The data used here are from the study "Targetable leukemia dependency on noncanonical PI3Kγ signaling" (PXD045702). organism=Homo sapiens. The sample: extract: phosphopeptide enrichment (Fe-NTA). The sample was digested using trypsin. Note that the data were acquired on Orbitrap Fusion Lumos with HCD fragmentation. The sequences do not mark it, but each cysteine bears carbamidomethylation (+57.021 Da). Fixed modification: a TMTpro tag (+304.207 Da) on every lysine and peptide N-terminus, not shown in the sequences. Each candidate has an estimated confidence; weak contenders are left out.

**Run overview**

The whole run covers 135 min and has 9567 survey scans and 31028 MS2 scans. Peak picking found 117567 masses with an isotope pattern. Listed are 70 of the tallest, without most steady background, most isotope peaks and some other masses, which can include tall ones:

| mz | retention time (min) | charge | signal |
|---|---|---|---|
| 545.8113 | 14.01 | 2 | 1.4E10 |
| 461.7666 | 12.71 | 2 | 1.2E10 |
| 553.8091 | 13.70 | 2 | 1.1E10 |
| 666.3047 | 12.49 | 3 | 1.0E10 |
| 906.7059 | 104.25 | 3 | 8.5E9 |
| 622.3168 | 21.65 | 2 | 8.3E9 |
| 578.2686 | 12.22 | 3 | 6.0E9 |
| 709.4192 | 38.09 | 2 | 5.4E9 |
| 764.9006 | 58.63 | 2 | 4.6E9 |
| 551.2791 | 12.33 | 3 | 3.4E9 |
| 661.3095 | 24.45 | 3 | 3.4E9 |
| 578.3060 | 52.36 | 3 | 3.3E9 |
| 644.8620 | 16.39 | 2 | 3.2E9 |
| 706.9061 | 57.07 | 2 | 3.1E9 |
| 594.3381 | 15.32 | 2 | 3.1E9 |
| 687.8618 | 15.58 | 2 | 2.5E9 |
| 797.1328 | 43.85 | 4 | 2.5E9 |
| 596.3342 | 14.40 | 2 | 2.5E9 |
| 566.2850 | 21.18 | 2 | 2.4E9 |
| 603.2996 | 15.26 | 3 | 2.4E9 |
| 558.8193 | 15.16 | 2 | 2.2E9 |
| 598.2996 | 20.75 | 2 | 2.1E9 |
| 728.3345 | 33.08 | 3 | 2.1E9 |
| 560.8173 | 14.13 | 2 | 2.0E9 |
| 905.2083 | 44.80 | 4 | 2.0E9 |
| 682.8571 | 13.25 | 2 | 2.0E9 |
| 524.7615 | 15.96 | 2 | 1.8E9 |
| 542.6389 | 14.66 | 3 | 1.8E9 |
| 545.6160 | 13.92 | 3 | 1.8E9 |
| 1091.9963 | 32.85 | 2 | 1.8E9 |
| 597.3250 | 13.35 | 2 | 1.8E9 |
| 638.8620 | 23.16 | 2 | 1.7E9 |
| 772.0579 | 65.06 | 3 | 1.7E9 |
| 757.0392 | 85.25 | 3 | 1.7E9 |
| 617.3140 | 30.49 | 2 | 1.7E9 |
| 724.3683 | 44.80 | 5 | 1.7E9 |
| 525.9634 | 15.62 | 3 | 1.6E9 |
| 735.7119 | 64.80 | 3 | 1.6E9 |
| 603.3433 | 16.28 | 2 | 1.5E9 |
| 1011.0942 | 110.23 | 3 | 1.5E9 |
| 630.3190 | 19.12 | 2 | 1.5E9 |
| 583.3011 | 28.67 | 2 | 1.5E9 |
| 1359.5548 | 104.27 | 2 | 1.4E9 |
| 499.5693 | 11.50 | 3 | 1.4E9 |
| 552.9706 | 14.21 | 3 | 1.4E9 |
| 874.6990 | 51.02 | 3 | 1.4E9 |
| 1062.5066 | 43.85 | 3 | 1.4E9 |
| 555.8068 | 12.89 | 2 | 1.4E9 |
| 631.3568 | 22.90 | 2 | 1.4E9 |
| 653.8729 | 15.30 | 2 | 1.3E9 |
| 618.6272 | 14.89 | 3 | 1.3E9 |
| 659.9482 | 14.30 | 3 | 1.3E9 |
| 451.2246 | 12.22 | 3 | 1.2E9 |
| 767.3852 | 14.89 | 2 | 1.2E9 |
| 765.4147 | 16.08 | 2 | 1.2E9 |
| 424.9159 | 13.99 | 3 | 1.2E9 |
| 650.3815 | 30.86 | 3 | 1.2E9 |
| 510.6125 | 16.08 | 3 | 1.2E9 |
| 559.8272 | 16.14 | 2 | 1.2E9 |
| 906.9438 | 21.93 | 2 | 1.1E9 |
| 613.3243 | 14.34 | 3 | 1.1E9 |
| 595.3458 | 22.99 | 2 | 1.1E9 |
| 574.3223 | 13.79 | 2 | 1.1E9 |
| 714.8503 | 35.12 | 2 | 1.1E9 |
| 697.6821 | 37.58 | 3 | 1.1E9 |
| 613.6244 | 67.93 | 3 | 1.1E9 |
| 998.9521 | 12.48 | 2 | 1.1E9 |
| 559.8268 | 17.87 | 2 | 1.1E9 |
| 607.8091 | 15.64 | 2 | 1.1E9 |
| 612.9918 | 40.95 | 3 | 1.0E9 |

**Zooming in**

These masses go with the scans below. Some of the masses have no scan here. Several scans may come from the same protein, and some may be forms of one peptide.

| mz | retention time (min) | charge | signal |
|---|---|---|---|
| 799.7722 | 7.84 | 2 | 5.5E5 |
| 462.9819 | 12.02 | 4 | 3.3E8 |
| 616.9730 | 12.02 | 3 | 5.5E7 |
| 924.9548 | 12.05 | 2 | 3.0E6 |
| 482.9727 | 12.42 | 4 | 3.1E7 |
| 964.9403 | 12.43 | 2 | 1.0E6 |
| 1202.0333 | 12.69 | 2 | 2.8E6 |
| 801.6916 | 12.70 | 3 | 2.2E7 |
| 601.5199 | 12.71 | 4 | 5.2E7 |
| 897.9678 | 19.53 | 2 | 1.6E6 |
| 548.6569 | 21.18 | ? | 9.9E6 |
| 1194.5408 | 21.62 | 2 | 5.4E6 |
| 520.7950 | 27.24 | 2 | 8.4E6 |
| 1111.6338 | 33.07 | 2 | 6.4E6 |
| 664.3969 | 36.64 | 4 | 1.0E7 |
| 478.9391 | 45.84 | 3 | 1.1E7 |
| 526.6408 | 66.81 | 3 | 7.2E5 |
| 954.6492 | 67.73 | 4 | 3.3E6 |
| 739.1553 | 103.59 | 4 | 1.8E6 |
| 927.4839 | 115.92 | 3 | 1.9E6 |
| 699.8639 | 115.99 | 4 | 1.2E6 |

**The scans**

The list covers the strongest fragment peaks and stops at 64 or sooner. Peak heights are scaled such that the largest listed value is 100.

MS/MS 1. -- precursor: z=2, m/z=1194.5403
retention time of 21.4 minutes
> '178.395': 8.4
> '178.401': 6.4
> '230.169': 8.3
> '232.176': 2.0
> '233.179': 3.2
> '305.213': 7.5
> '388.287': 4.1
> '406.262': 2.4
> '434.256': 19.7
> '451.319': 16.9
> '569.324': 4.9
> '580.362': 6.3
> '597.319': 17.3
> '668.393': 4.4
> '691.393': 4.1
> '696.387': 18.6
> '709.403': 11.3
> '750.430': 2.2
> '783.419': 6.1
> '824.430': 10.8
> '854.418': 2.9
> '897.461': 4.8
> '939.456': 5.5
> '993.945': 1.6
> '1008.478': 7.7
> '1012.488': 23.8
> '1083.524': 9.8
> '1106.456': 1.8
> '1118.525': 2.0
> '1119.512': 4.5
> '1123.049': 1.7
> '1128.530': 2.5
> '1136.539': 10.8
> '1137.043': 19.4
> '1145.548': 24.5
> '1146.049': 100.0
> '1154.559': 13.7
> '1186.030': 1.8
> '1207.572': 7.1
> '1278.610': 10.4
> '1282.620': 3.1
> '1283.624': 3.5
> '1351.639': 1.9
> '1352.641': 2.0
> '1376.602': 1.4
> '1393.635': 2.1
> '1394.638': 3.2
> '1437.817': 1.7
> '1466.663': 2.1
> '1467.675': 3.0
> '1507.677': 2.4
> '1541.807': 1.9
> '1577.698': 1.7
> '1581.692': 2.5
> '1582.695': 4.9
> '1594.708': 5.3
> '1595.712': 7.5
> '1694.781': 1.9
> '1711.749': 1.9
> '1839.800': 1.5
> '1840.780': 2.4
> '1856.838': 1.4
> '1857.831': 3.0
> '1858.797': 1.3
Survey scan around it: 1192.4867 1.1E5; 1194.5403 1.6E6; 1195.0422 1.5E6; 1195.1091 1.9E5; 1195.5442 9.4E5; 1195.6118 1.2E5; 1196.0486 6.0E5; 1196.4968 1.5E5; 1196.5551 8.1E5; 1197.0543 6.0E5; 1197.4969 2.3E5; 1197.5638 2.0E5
Fragment assignments:
- 305.21: whole tag
- 406.26: a1
- 434.26: b1
- 451.32: y1
- 569.32: a2
- 580.36: y2
- 597.32: b2
- 668.39: a3
- 691.39: y3-H2O
- 696.39: b3
- 709.40: y3
- 783.42: b4
- 824.43: y4
- 897.46: b5
- 939.46: y5
- 1008.48: y6-H3PO4
- 1012.49: b6
- 1083.52: b7
- 1106.46: y6
- 1145.55: precursor-H3PO4(2+)
- 1154.56: b8
- 1186.03: precursor-NH3(2+)
- 1207.57: y8-H3PO4
- 1278.61: y9-H3PO4
- 1282.62: b9
- 1283.62: b9+i
- 1351.64: b10-H3PO4
- 1352.64: b10-H3PO4+i
- 1393.64: y10-H3PO4
- 1394.64: y10-H3PO4+i
- 1466.66: b11-H3PO4
- 1467.68: b11-H3PO4+i
- 1507.68: y11-H3PO4
- 1581.69: b12-H3PO4
- 1594.71: y12-H3PO4
- 1595.71: y12-H3PO4+i
- 1856.84: y14-H3PO4
- 1857.83: y14-H3PO4+i
Interpretation: EYVSNDAAQS[Phospho]DDEEK
Confidence: confident
Protein: WD repeat-containing protein 44 (WDR44, Q5JSH3)

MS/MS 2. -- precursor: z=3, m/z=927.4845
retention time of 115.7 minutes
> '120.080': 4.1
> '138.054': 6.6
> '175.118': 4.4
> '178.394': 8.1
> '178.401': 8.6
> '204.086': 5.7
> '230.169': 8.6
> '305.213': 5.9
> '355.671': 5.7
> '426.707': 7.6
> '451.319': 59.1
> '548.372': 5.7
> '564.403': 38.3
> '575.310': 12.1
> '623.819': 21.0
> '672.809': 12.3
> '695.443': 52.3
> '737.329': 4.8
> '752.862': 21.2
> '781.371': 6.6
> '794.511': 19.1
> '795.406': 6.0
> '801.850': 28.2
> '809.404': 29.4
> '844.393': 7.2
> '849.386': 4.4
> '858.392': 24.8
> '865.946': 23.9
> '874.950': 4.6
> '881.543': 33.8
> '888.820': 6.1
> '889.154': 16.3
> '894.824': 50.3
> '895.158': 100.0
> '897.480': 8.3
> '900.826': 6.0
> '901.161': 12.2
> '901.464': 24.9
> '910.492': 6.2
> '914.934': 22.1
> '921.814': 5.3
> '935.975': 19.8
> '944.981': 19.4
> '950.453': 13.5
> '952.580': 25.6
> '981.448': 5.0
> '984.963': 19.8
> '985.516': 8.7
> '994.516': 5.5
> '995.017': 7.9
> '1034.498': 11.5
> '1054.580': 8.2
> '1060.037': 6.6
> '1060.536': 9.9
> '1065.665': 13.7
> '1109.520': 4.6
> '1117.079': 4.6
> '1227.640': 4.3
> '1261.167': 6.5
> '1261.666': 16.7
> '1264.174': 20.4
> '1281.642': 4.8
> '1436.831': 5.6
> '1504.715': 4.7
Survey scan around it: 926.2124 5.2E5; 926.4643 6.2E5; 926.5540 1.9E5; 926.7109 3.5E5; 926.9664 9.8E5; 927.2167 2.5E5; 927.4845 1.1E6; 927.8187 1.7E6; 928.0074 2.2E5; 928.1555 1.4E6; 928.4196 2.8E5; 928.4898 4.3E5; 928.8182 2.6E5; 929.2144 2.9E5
Fragment assignments:
- 305.21: whole tag
- 451.32: y1
- 564.40: y2
- 575.31: b3-H3PO4
- 623.82: b9-H3PO4(2+)
- 672.81: b9(2+)
- 695.44: y3
- 737.33: b10(2+)
- 752.86: b11-H3PO4(2+)
- 794.51: y4
- 801.85: b11(2+)
- 809.40: b12-H3PO4(2+)
- 849.39: b12-H2O(2+)
- 858.39: b12(2+)
- 865.95: b13-H3PO4(2+)
- 881.54: y5
- 894.82: precursor-H3PO4(3+)
- 895.16: precursor-H3PO4(3+)+i
- 901.46: b14-H3PO4(2+)
- 914.93: b13(2+)
- 921.81: precursor-NH3(3+)
- 944.98: b15-H3PO4(2+)
- 950.45: b14(2+)
- 952.58: y6
- 984.96: b15-H2O(2+)
- 994.52: b16-H3PO4(2+)
- 995.02: b16-H3PO4(2+)+i
- 1034.50: b16-H2O(2+)
- 1054.58: y16(2+)
- 1060.04: b17-H3PO4(2+)
- 1060.54: b17-H3PO4(2+)+i
- 1065.67: y7
- 1436.83: y10
- 1504.72: b11-H3PO4
Interpretation: SNS[Phospho]GRELTDEEILASVMIK
Confidence: tentative
Other candidates: S[Phospho]NSGRELTDEEILASVMIK (tentative)
Protein: WD repeat-containing protein 44 (WDR44, Q5JSH3)

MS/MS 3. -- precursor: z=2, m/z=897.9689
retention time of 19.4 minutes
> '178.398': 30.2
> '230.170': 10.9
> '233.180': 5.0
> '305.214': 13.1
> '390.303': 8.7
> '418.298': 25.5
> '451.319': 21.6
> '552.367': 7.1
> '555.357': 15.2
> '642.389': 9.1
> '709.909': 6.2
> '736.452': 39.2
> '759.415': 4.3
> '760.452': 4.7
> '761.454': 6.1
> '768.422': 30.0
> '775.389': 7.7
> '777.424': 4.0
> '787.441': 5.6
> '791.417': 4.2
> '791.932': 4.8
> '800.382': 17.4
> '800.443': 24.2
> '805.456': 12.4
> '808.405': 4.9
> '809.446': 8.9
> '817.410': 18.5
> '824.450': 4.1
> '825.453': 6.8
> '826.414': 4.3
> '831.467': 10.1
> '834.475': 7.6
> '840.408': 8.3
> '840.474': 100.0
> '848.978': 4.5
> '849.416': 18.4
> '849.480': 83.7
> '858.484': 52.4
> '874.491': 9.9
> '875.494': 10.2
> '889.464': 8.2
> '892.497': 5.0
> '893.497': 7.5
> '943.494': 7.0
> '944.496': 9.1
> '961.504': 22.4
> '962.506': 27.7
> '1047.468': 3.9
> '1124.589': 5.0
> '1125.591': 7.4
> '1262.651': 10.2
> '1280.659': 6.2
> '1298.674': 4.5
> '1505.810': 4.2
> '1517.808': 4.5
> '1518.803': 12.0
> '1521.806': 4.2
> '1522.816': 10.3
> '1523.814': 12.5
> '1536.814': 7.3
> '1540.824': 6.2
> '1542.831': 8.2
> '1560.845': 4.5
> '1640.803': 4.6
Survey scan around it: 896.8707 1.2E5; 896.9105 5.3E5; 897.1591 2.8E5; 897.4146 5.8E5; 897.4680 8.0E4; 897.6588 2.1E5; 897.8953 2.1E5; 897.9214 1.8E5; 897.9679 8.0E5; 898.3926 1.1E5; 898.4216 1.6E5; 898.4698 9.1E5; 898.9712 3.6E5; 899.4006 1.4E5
Fragment assignments:
- 305.21: whole tag
- 390.30: a1
- 418.30: b1
- 451.32: y1
- 552.37: y2
- 555.36: b2
- 642.39: b3
- 736.45: y4
- 787.44: b4-H2O
- 805.46: b4
- 848.98: precursor-H3PO4(2+)
- 961.50: b6-H3PO4
Interpretation: LHSYSS[Phospho]PSTK
Confidence: leaning
Other candidates: LHSYS[Phospho]SPSTK (doubtful)
Protein: RNA-binding protein 15 (RBM15, Q96T37)

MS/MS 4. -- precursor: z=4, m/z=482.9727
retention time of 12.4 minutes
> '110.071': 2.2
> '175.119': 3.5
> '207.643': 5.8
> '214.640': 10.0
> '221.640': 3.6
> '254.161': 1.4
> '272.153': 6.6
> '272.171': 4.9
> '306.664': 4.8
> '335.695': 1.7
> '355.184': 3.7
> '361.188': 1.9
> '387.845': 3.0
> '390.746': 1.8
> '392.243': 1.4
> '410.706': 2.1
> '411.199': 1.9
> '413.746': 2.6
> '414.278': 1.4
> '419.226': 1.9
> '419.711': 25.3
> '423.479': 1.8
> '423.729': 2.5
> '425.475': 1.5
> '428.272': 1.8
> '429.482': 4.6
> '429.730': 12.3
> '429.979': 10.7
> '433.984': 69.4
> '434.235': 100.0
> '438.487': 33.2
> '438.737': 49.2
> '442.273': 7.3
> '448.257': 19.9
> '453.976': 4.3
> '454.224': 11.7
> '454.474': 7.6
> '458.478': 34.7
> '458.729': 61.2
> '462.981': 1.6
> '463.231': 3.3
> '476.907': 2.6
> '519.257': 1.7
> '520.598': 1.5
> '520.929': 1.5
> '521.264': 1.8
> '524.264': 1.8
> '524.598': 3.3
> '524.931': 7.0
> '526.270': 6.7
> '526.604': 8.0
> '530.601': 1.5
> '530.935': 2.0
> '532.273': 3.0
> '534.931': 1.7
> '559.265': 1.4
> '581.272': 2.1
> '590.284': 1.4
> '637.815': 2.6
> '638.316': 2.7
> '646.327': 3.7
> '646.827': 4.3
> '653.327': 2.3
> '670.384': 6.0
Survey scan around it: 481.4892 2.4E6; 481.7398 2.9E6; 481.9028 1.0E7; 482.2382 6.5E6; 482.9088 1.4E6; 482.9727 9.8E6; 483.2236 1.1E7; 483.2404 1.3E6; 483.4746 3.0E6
Fragment assignments:
- 110.07: imm H
- 175.12: y1
- 214.64: y3(2+)
- 221.64: b1(2+)
- 254.16: y2-H2O
- 272.15: y4(2+)
- 272.17: y2
- 306.66: y5-H3PO4(2+)
- 335.70: b3(2+)
- 413.75: b4(2+)
- 414.28: a1
- 419.71: y7-H3PO4(2+)
- 428.27: y3
- 442.27: b1
- 448.26: b5-H3PO4(2+)
- 458.48: precursor-H3PO4(4+)
- 458.73: precursor-H3PO4(4+)+i
- 526.27: y4-NH3
- 670.38: b3
Interpretation: HLDRS[Phospho]PES[Phospho]DRPR
Confidence: confident
Protein: RNA-binding protein 15 (RBM15, Q96T37)

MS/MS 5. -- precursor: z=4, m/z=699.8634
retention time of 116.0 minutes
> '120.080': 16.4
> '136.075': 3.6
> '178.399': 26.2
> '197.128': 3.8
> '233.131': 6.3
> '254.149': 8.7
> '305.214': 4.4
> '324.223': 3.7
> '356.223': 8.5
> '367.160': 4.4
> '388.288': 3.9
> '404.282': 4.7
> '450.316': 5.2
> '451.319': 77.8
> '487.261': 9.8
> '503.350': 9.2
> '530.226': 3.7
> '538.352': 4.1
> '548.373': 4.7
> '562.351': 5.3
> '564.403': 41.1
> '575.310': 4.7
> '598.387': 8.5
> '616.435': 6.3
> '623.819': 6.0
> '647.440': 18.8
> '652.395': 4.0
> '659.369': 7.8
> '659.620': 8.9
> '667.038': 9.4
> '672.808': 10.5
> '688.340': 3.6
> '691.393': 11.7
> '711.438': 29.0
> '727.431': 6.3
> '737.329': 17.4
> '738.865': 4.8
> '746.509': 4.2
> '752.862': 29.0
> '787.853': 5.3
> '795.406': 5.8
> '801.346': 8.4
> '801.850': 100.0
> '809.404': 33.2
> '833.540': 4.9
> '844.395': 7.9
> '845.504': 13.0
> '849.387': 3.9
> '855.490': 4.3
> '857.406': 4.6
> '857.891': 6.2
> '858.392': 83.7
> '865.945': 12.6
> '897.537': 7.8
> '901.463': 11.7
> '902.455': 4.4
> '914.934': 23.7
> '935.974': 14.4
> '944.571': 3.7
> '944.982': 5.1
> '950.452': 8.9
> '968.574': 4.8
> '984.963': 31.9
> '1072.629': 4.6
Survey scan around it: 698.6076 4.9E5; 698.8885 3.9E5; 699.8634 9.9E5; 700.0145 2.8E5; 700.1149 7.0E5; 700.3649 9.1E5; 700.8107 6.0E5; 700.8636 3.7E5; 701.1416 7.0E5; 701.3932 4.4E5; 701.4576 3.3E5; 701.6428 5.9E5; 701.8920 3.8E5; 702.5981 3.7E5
Fragment assignments:
- 305.21: whole tag
- 324.22: y3-CH4SO(2+)
- 356.22: y3(2+)
- 451.32: y1
- 564.40: y2
- 575.31: b3-H3PO4
- 623.82: b9-H3PO4(2+)
- 647.44: y3-CH4SO
- 672.81: b9(2+)
- 688.34: b10-H3PO4(2+)
- 711.44: y3
- 737.33: b10(2+)
- 746.51: y4-CH4SO
- 752.86: b11-H3PO4(2+)
- 801.85: b11(2+)
- 809.40: b12-H3PO4(2+)
- 833.54: y5-CH4SO
- 849.39: b12-H2O(2+)
- 858.39: b12(2+)
- 865.95: b13-H3PO4(2+)
- 897.54: y5
- 901.46: b14-H3PO4(2+)
- 914.93: b13(2+)
- 944.98: b15-H3PO4(2+)
- 950.45: b14(2+)
- 968.57: y6
- 984.96: b15-H2O(2+)
Interpretation: S[Phospho]NSGRELTDEEILASVM[Oxidation]IK
Confidence: tentative
Other candidates: SNS[Phospho]GRELTDEEILASVM[Oxidation]IK (doubtful); SNSGRELT[Phospho]DEEILASVM[Oxidation]IK (doubtful)
Protein: WD repeat-containing protein 44 (WDR44, Q5JSH3)

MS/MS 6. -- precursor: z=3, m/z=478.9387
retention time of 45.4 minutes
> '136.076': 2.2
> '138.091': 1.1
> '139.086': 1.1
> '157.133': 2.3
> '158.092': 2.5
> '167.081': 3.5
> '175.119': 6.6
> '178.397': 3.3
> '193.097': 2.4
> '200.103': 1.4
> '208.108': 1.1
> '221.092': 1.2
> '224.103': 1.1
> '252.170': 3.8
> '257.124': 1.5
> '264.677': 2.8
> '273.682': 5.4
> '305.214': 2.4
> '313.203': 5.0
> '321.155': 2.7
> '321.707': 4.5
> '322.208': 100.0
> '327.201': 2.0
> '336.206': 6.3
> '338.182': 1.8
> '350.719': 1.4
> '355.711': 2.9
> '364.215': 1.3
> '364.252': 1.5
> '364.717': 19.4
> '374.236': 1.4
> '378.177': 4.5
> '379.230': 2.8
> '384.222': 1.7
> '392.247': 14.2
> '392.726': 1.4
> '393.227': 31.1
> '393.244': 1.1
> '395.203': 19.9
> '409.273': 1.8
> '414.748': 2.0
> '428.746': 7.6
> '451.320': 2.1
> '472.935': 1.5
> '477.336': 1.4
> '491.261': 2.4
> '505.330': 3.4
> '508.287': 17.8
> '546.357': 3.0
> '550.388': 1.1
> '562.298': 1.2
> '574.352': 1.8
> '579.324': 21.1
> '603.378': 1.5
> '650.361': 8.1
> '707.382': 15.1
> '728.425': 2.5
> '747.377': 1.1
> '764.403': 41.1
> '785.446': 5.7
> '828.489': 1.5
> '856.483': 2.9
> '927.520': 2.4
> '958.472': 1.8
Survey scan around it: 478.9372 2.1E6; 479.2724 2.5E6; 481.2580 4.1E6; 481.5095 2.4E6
Fragment assignments:
- 136.08: imm Y
- 139.09: internal S[Dehydrated]P-CO
- 158.09: y1-NH3
- 167.08: internal S[Dehydrated]P
- 175.12: y1
- 193.10: internal GY-CO
- 200.10: internal GAA
- 221.09: internal GY
- 224.10: internal S[Dehydrated]PG
- 257.12: internal GGAA
- 305.21: whole tag
- 321.16: y2-NH3
- 338.18: y2
- 364.25: a1
- 378.18: y3-NH3
- 392.25: b1
- 395.20: y3
- 472.94: precursor-H2O(3+)
- 477.34: a2
- 491.26: y4-NH3
- 505.33: b2
- 508.29: y4
- 546.36: a3
- 562.30: y5-NH3
- 574.35: b3
- 579.32: y5
- 650.36: y6
- 707.38: y7
- 728.43: b5
- 747.38: y8-NH3
- 764.40: y8
- 785.45: b6
- 828.49: a7
- 856.48: b7
- 927.52: b8
Interpretation: SLS[Dehydrated]PGGAALGYR
Confidence: fairly confident
Protein: RNA-binding protein 15 (RBM15, Q96T37)

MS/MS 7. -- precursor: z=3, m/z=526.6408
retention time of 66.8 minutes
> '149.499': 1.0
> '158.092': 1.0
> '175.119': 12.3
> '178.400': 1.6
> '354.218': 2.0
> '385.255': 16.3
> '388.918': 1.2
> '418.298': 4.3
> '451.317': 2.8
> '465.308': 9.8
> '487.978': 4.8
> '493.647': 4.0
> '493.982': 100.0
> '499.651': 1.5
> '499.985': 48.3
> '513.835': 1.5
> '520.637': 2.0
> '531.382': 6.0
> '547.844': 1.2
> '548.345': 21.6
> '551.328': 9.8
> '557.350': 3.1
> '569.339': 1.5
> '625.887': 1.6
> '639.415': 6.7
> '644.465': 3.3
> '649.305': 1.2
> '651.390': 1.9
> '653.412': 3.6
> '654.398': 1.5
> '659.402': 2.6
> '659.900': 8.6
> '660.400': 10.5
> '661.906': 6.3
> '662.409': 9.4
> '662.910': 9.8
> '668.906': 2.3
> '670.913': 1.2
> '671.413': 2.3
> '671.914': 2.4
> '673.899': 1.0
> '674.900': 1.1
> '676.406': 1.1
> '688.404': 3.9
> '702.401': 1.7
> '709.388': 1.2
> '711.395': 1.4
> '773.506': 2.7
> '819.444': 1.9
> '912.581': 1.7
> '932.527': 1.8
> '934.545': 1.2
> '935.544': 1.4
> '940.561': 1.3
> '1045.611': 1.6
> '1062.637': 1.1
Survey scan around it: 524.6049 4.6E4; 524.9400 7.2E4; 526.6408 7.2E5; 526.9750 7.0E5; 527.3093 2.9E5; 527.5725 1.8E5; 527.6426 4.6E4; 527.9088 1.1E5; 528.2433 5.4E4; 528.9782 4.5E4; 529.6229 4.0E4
Fragment assignments:
- 158.09: y1-NH3
- 175.12: y1
- 354.22: y6-H3PO4(2+)
- 385.26: y3
- 418.30: b1
- 465.31: b5(2+)
- 493.98: precursor-H3PO4(3+)
- 513.84: b6(2+)
- 520.64: precursor-H2O(3+)
- 531.38: b2
- 548.35: b7-H3PO4(2+)
- 551.33: y5-H3PO4
- 644.47: b3
- 649.31: y5
- 653.41: b9-H3PO4(2+)
- 702.40: b9(2+)
- 773.51: b4
- 912.58: b5-NH3
- 1062.64: y9-H3PO4
Interpretation: LLLERPS[Phospho]PIR
Confidence: confident
Protein: RNA-binding protein 15 (RBM15, Q96T37)

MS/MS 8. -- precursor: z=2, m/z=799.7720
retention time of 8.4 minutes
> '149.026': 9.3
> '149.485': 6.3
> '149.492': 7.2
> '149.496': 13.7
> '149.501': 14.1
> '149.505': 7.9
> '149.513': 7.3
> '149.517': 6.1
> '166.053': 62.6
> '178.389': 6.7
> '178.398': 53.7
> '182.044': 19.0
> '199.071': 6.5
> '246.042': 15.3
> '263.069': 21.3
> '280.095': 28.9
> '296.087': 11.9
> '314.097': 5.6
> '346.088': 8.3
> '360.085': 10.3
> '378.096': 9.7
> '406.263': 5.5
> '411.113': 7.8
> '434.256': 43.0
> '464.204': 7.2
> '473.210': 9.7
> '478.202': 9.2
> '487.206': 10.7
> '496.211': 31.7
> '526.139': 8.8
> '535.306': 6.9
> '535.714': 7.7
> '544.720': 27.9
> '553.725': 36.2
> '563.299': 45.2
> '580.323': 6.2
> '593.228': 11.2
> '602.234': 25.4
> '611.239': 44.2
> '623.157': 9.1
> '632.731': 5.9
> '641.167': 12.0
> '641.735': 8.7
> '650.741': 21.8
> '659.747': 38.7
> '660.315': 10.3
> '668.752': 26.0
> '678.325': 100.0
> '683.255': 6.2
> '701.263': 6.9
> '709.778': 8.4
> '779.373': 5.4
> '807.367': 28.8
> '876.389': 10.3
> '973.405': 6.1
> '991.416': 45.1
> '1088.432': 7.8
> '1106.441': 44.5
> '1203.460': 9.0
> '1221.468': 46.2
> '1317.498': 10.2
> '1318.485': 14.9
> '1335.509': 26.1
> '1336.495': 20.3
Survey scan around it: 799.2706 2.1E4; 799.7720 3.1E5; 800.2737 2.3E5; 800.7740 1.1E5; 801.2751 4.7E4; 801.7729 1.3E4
Fragment assignments:
- 166.05: y1
- 263.07: y2-NH3
- 280.10: y2
- 346.09: internal DDD
- 378.10: y3-NH3
- 406.26: a1
- 434.26: b1
- 535.31: a2
- 563.30: b2
- 660.32: b3-H2O
- 678.33: b3
- 779.37: a4
- 807.37: b4
- 876.39: b5-H3PO4
- 991.42: b6-H3PO4
- 1106.44: b7-H3PO4
- 1221.47: b8-H3PO4
- 1335.51: b9-H3PO4
Interpretation: EEDES[Phospho]DDDNM[Oxidation]
Confidence: confident
Protein: Proteasome subunit alpha type-3 (PSMA3, P25788)

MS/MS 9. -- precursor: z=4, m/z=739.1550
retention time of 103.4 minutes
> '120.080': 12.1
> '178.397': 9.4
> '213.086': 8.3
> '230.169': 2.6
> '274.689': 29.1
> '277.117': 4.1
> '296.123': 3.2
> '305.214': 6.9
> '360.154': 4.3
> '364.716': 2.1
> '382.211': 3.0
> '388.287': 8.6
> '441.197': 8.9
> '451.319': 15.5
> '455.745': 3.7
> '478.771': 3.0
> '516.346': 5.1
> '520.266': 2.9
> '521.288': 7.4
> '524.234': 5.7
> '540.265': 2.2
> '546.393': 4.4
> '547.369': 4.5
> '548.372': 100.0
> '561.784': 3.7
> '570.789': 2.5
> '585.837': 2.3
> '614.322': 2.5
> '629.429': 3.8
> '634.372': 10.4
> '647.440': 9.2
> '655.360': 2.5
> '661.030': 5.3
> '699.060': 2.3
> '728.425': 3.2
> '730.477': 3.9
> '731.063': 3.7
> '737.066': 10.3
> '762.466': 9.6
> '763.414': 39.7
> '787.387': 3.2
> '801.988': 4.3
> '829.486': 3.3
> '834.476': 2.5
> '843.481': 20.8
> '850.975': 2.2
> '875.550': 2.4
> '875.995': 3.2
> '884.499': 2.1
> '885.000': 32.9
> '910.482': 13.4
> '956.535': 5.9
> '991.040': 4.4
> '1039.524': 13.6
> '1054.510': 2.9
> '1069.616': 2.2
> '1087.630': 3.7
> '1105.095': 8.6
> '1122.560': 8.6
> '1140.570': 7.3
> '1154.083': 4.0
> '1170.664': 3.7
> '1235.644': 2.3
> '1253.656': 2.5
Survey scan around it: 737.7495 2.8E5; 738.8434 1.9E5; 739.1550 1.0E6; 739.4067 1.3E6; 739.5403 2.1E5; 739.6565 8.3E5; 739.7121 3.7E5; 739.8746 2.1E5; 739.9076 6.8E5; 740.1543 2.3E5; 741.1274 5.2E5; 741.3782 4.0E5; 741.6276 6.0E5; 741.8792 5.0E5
Fragment assignments:
- 120.08: imm F
- 213.09: internal PD
- 274.69: y2(2+)
- 277.12: internal EF
- 305.21: whole tag
- 441.20: internal PDID
- 451.32: y1
- 521.29: b2
- 540.27: internal PDIDV
- 546.39: internal LK
- 548.37: y2
- 585.84: y8-H3PO4(2+)
- 614.32: internal KT[Phospho]
- 629.43: y3-H2O
- 634.37: b3
- 647.44: y3
- 731.06: y13(3+)
- 762.47: y4
- 763.41: b4
- 801.99: y9-H3PO4(2+)
- 834.48: b9-H2O(2+)
- 843.48: b9(2+)
- 850.98: y9(2+)
- 875.55: y5
- 885.00: b10-H3PO4(2+)
- 910.48: b5
- 991.04: b12-H3PO4(2+)
- 1039.52: b6
- 1069.62: y7-H2O
- 1087.63: y7
- 1105.10: b14-H3PO4(2+)
- 1122.56: b7-H2O
- 1140.57: b7
- 1154.08: b14(2+)
- 1170.66: y8-H3PO4
- 1235.64: b8-H2O
- 1253.66: b8
Interpretation: SELEFETLKT[Phospho]PDIDVPK
Confidence: confident
Protein: WD repeat-containing protein 44 (WDR44, Q5JSH3)

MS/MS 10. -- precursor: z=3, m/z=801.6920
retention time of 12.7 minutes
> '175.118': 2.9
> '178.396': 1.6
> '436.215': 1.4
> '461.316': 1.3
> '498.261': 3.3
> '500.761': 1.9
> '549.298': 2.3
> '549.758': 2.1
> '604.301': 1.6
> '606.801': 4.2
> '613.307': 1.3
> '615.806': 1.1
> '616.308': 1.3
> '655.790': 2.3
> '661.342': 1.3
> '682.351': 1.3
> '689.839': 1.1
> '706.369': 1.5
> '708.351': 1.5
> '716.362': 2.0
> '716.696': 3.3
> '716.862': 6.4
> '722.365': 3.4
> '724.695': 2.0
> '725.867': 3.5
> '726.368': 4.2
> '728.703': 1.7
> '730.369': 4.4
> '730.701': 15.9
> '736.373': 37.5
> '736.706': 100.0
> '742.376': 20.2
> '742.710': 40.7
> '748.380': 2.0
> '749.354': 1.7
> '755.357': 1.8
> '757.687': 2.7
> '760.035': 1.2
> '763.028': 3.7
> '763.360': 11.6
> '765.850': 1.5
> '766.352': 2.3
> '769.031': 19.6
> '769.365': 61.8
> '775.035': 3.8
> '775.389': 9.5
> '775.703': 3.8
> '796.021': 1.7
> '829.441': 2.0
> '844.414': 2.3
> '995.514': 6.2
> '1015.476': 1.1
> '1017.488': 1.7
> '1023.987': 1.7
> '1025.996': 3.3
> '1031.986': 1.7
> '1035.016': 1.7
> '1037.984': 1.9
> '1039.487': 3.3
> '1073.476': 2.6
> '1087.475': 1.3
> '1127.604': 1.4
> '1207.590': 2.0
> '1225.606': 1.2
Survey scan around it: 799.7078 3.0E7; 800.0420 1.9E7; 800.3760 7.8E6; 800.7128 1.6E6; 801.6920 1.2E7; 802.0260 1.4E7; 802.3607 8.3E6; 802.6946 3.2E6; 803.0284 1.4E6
Fragment assignments:
- 175.12: y1
- 436.22: y4
- 461.32: b1
- 498.26: b6-H3PO4(2+)
- 500.76: y9-H3PO4(2+)
- 549.30: y5
- 604.30: b8-H3PO4(2+)
- 606.80: y11-H3PO4(2+)
- 655.79: y11(2+)
- 682.35: b9-H3PO4(2+)
- 765.85: b10-H3PO4(2+)
- 766.35: b10-H3PO4(2+)+i
- 769.03: precursor-H3PO4(3+)
- 775.39: y7
- 796.02: precursor-NH3(3+)
- 829.44: b4
- 844.41: y8-H3PO4
- 995.51: b6-H3PO4
- 1207.59: b8-H3PO4
Interpretation: RHCAPS[Phospho]PDRS[Phospho]PELSSSR
Confidence: confident
Protein: RNA-binding protein 15 (RBM15, Q96T37)

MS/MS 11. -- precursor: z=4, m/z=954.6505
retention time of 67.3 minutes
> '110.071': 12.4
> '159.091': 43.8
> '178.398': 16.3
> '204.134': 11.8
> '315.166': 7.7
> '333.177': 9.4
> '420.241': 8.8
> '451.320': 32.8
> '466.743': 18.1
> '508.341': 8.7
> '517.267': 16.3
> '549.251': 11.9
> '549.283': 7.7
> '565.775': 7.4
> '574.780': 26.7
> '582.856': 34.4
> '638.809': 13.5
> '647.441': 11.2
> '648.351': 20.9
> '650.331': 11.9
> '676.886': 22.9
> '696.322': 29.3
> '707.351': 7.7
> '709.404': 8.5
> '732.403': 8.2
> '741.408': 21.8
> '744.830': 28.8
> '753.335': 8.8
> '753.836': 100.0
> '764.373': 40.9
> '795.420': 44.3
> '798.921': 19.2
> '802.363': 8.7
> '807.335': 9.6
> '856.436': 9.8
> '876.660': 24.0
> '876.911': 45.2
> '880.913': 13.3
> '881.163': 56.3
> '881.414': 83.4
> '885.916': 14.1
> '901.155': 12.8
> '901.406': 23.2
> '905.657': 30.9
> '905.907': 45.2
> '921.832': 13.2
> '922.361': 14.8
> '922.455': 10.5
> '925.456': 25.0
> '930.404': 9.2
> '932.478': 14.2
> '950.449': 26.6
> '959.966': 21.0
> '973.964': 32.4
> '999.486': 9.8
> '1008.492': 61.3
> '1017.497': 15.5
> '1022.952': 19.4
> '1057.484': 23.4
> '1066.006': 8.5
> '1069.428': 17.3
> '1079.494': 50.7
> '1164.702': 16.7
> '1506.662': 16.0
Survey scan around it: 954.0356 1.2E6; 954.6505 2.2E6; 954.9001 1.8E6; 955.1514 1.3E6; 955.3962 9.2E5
Fragment assignments:
- 110.07: imm H
- 420.24: b1
- 451.32: y1
- 466.74: b5(2+)
- 517.27: b6(2+)
- 549.28: b2
- 565.78: b7-H2O(2+)
- 574.78: b7(2+)
- 582.86: y7(2+)
- 638.81: b8(2+)
- 647.44: y3
- 648.35: b3
- 676.89: y9(2+)
- 696.32: b9(2+)
- 732.40: y10-H2O(2+)
- 741.41: y10(2+)
- 744.83: b10-H2O(2+)
- 753.84: b10(2+)
- 795.42: b4
- 798.92: y11(2+)
- 802.36: b11(2+)
- 856.44: y12(2+)
- 932.48: b5
- 1164.70: y7
- 1506.66: b10
Interpretation: DEVFHTDQDDPS[Phospho]S[Phospho]S[Phospho]DDEGMPYTRPVK
Confidence: confident
Protein: WD repeat-containing protein 44 (WDR44, Q5JSH3)

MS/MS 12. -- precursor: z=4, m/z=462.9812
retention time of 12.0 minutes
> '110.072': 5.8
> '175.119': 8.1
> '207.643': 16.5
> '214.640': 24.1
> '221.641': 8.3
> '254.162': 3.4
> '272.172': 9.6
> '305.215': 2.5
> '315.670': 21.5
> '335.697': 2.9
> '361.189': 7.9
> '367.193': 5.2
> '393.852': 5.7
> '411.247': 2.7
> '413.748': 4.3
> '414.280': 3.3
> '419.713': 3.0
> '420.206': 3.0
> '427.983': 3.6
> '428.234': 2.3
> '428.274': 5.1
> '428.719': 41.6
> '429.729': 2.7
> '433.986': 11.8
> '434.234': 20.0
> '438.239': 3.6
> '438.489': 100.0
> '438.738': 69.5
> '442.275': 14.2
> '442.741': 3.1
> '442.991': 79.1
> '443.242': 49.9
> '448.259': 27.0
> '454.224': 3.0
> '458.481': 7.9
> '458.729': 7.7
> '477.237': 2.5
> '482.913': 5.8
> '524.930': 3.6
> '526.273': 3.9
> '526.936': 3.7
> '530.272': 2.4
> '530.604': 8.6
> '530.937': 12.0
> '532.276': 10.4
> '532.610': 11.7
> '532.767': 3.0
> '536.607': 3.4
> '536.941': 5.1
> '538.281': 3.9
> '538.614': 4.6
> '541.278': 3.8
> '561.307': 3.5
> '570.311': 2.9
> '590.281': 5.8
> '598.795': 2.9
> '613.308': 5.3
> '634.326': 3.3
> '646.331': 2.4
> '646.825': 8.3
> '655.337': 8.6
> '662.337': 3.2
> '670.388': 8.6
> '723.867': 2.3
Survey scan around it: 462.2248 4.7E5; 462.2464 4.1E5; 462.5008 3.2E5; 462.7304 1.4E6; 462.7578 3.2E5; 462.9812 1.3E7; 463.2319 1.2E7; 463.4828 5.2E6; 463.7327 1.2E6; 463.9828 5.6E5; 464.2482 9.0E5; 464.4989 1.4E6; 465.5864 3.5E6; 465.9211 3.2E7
Relative to scan 4, this peptide measures about 79.97 Da lighter. The peaks in common include that scan's b1(2+), b3, b3(2+), b4(2+), y1, y2, y3 and y3(2+).
Fragment assignments:
- 110.07: imm H
- 175.12: y1
- 214.64: y3(2+)
- 221.64: b1(2+)
- 254.16: y2-H2O
- 272.17: y2
- 305.22: whole tag
- 315.67: y5(2+)
- 335.70: b3(2+)
- 393.85: y9(3+)
- 411.25: y3-NH3
- 413.75: b4(2+)
- 414.28: a1
- 419.71: y7-H2O(2+)
- 420.21: y7-NH3(2+)
- 428.27: y3
- 428.72: y7(2+)
- 438.49: precursor-H3PO4(4+)
- 438.74: precursor-H3PO4(4+)+i
- 442.28: b1
- 448.26: b5-H3PO4(2+)
- 458.48: precursor-H2O(4+)
- 458.73: precursor-NH3(4+)
- 526.27: y4-NH3
- 541.28: y9-H3PO4(2+)
- 561.31: b7-H3PO4(2+)
- 598.80: y10-H3PO4(2+)
- 613.31: y5-NH3
- 655.34: y11-H3PO4(2+)
- 662.34: b9-H3PO4(2+)
- 670.39: b3
Interpretation: HLDRS[Phospho]PESDRPR
Confidence: confident
Protein: RNA-binding protein 15 (RBM15, Q96T37)

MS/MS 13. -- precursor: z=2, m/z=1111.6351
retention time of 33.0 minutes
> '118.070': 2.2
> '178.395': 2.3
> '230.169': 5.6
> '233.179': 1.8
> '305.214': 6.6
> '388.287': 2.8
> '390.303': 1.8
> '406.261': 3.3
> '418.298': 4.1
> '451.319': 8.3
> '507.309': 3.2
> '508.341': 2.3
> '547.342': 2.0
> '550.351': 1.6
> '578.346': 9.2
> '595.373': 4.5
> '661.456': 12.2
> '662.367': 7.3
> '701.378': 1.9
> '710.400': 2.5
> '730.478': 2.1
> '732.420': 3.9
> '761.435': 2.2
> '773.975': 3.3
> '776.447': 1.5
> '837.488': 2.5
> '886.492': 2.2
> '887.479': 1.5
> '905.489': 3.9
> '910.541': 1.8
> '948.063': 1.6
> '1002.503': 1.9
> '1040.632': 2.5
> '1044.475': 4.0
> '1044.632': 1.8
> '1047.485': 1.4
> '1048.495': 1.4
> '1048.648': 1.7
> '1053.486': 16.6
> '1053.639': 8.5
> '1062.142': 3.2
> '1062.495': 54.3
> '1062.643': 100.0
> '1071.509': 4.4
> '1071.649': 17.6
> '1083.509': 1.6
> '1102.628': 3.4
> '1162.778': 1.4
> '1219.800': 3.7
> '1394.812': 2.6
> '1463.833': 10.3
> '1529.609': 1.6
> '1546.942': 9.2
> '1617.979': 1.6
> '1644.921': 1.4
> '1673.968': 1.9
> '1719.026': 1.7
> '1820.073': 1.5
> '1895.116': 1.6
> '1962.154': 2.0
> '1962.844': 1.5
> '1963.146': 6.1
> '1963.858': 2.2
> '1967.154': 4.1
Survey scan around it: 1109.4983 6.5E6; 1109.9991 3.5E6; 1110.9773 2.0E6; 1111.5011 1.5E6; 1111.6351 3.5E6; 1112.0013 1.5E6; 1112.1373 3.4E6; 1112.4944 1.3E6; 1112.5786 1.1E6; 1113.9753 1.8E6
Fragment assignments:
- 305.21: whole tag
- 406.26: b1
- 451.32: y1
- 507.31: b2
- 550.35: a3
- 578.35: b3
- 661.46: y3
- 730.48: y4-H3PO4
- 732.42: b9-H3PO4(2+)
- 773.98: y9-H3PO4(2+)
- 776.45: b5
- 837.49: b11-H3PO4(2+)
- 887.48: b6-H2O
- 905.49: b6
- 1062.64: precursor-H3PO4(2+)
- 1102.63: precursor-H2O(2+)
- 1162.78: y5-H3PO4
- 1219.80: y6-H3PO4
- 1394.81: b8
- 1463.83: b9-H3PO4
- 1546.94: y9-H3PO4
- 1617.98: y10-H3PO4
- 1644.92: y9
- 1673.97: b11-H3PO4
- 1719.03: y11-H3PO4
Interpretation: TTAPTEGKS[Phospho]PLK
Confidence: confident
Protein: RNA-binding protein 15 (RBM15, Q96T37)

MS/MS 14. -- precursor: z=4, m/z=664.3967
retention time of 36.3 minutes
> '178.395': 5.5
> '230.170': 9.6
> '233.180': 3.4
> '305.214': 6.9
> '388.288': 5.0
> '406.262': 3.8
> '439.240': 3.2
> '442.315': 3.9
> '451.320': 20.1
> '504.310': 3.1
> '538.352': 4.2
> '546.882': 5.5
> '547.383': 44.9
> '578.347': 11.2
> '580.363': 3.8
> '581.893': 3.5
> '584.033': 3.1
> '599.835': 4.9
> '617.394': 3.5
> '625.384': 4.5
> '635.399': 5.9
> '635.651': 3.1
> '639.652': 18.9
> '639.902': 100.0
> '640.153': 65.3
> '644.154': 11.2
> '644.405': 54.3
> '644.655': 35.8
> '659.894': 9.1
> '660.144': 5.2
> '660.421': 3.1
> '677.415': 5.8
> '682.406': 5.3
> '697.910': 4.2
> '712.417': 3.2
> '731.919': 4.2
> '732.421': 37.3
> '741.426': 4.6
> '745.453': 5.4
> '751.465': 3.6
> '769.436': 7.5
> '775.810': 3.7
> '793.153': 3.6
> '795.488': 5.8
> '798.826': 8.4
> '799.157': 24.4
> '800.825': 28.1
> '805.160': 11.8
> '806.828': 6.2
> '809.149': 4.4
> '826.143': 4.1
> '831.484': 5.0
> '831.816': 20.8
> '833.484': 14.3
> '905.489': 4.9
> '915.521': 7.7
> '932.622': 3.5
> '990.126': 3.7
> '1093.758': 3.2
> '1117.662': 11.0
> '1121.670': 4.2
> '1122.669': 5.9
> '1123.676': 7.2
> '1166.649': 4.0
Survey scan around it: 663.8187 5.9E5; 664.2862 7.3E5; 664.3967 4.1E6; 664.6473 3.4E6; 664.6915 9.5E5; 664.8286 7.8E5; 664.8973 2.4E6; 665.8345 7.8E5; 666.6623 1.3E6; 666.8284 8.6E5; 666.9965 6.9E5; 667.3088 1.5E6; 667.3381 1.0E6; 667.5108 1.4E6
Against scan 13, the neutral mass is about 432.30 Da heavier. Recurring here: scan 13's b1, b3, b6 and y1. Moved by the same mass: scan 13's y3 to 1093.76 (y4 here).
Fragment assignments:
- 305.21: whole tag
- 406.26: b1
- 442.32: y2(2+)
- 451.32: y1
- 547.38: y4(2+)
- 578.35: b3
- 581.89: y5-H3PO4(2+)
- 584.03: y7(3+)
- 639.90: precursor-H3PO4(4+)
- 640.15: precursor-H3PO4(4+)+i
- 659.89: precursor-H2O(4+)
- 660.14: precursor-NH3(4+)
- 697.91: b8(2+)
- 732.42: b9-H3PO4(2+)
- 905.49: b6
- 990.13: y10-H3PO4(2+)
- 1093.76: y4
Interpretation: TTAPTEGKS[Phospho]PLKK
Confidence: confident
Protein: RNA-binding protein 15 (RBM15, Q96T37)

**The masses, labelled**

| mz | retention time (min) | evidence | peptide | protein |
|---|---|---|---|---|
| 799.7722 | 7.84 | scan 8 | EEDES[Phospho]DDDNM[Oxidation] | PSMA3 |
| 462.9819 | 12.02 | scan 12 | HLDRS[Phospho]PESDRPR | RBM15 |
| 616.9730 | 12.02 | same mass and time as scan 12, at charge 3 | HLDRS[Phospho]PESDRPR | RBM15 |
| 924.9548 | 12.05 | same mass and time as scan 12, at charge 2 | HLDRS[Phospho]PESDRPR | RBM15 |
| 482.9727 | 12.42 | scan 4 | HLDRS[Phospho]PES[Phospho]DRPR | RBM15 |
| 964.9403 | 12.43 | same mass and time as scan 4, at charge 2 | HLDRS[Phospho]PES[Phospho]DRPR | RBM15 |
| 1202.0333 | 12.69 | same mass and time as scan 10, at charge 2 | RHCAPS[Phospho]PDRS[Phospho]PELSSSR | RBM15 |
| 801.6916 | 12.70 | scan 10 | RHCAPS[Phospho]PDRS[Phospho]PELSSSR | RBM15 |
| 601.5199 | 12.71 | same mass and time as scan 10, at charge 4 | RHCAPS[Phospho]PDRS[Phospho]PELSSSR | RBM15 |
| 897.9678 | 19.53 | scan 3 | LHSYSS[Phospho]PSTK (site uncertain) | RBM15 |
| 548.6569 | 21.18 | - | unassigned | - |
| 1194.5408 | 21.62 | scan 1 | EYVSNDAAQS[Phospho]DDEEK | WDR44 |
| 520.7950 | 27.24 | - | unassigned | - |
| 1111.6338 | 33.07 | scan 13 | TTAPTEGKS[Phospho]PLK | RBM15 |
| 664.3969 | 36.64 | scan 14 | TTAPTEGKS[Phospho]PLKK | RBM15 |
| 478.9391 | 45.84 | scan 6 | SLS[Dehydrated]PGGAALGYR | RBM15 |
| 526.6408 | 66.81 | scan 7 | LLLERPS[Phospho]PIR | RBM15 |
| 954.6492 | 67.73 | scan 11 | DEVFHTDQDDPS[Phospho]S[Phospho]S[Phospho]DDEGMPYTRPVK | WDR44 |
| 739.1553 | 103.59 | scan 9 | SELEFETLKT[Phospho]PDIDVPK | WDR44 |
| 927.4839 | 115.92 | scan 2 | SNS[Phospho]GRELTDEEILASVMIK (site uncertain) | WDR44 |
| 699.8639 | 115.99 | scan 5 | S[Phospho]NSGRELTDEEILASVM[Oxidation]IK (site uncertain) | WDR44 |

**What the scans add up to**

- Scans 1, 2, 5, 9 and 11: 4 peptides of WD repeat-containing protein 44 (WDR44, Q5JSH3). These scans cover residues 262-278, 342-360, 394-408 and 459-484 of its 913 residues.
- Scans 3, 4, 6, 7, 10, 12, 13 and 14: 7 peptides of RNA-binding protein 15 (RBM15, Q96T37). These scans cover residues 123-132, 292-303, 652-663, 665-681, 694-703 and 733-745 of its 977 residues.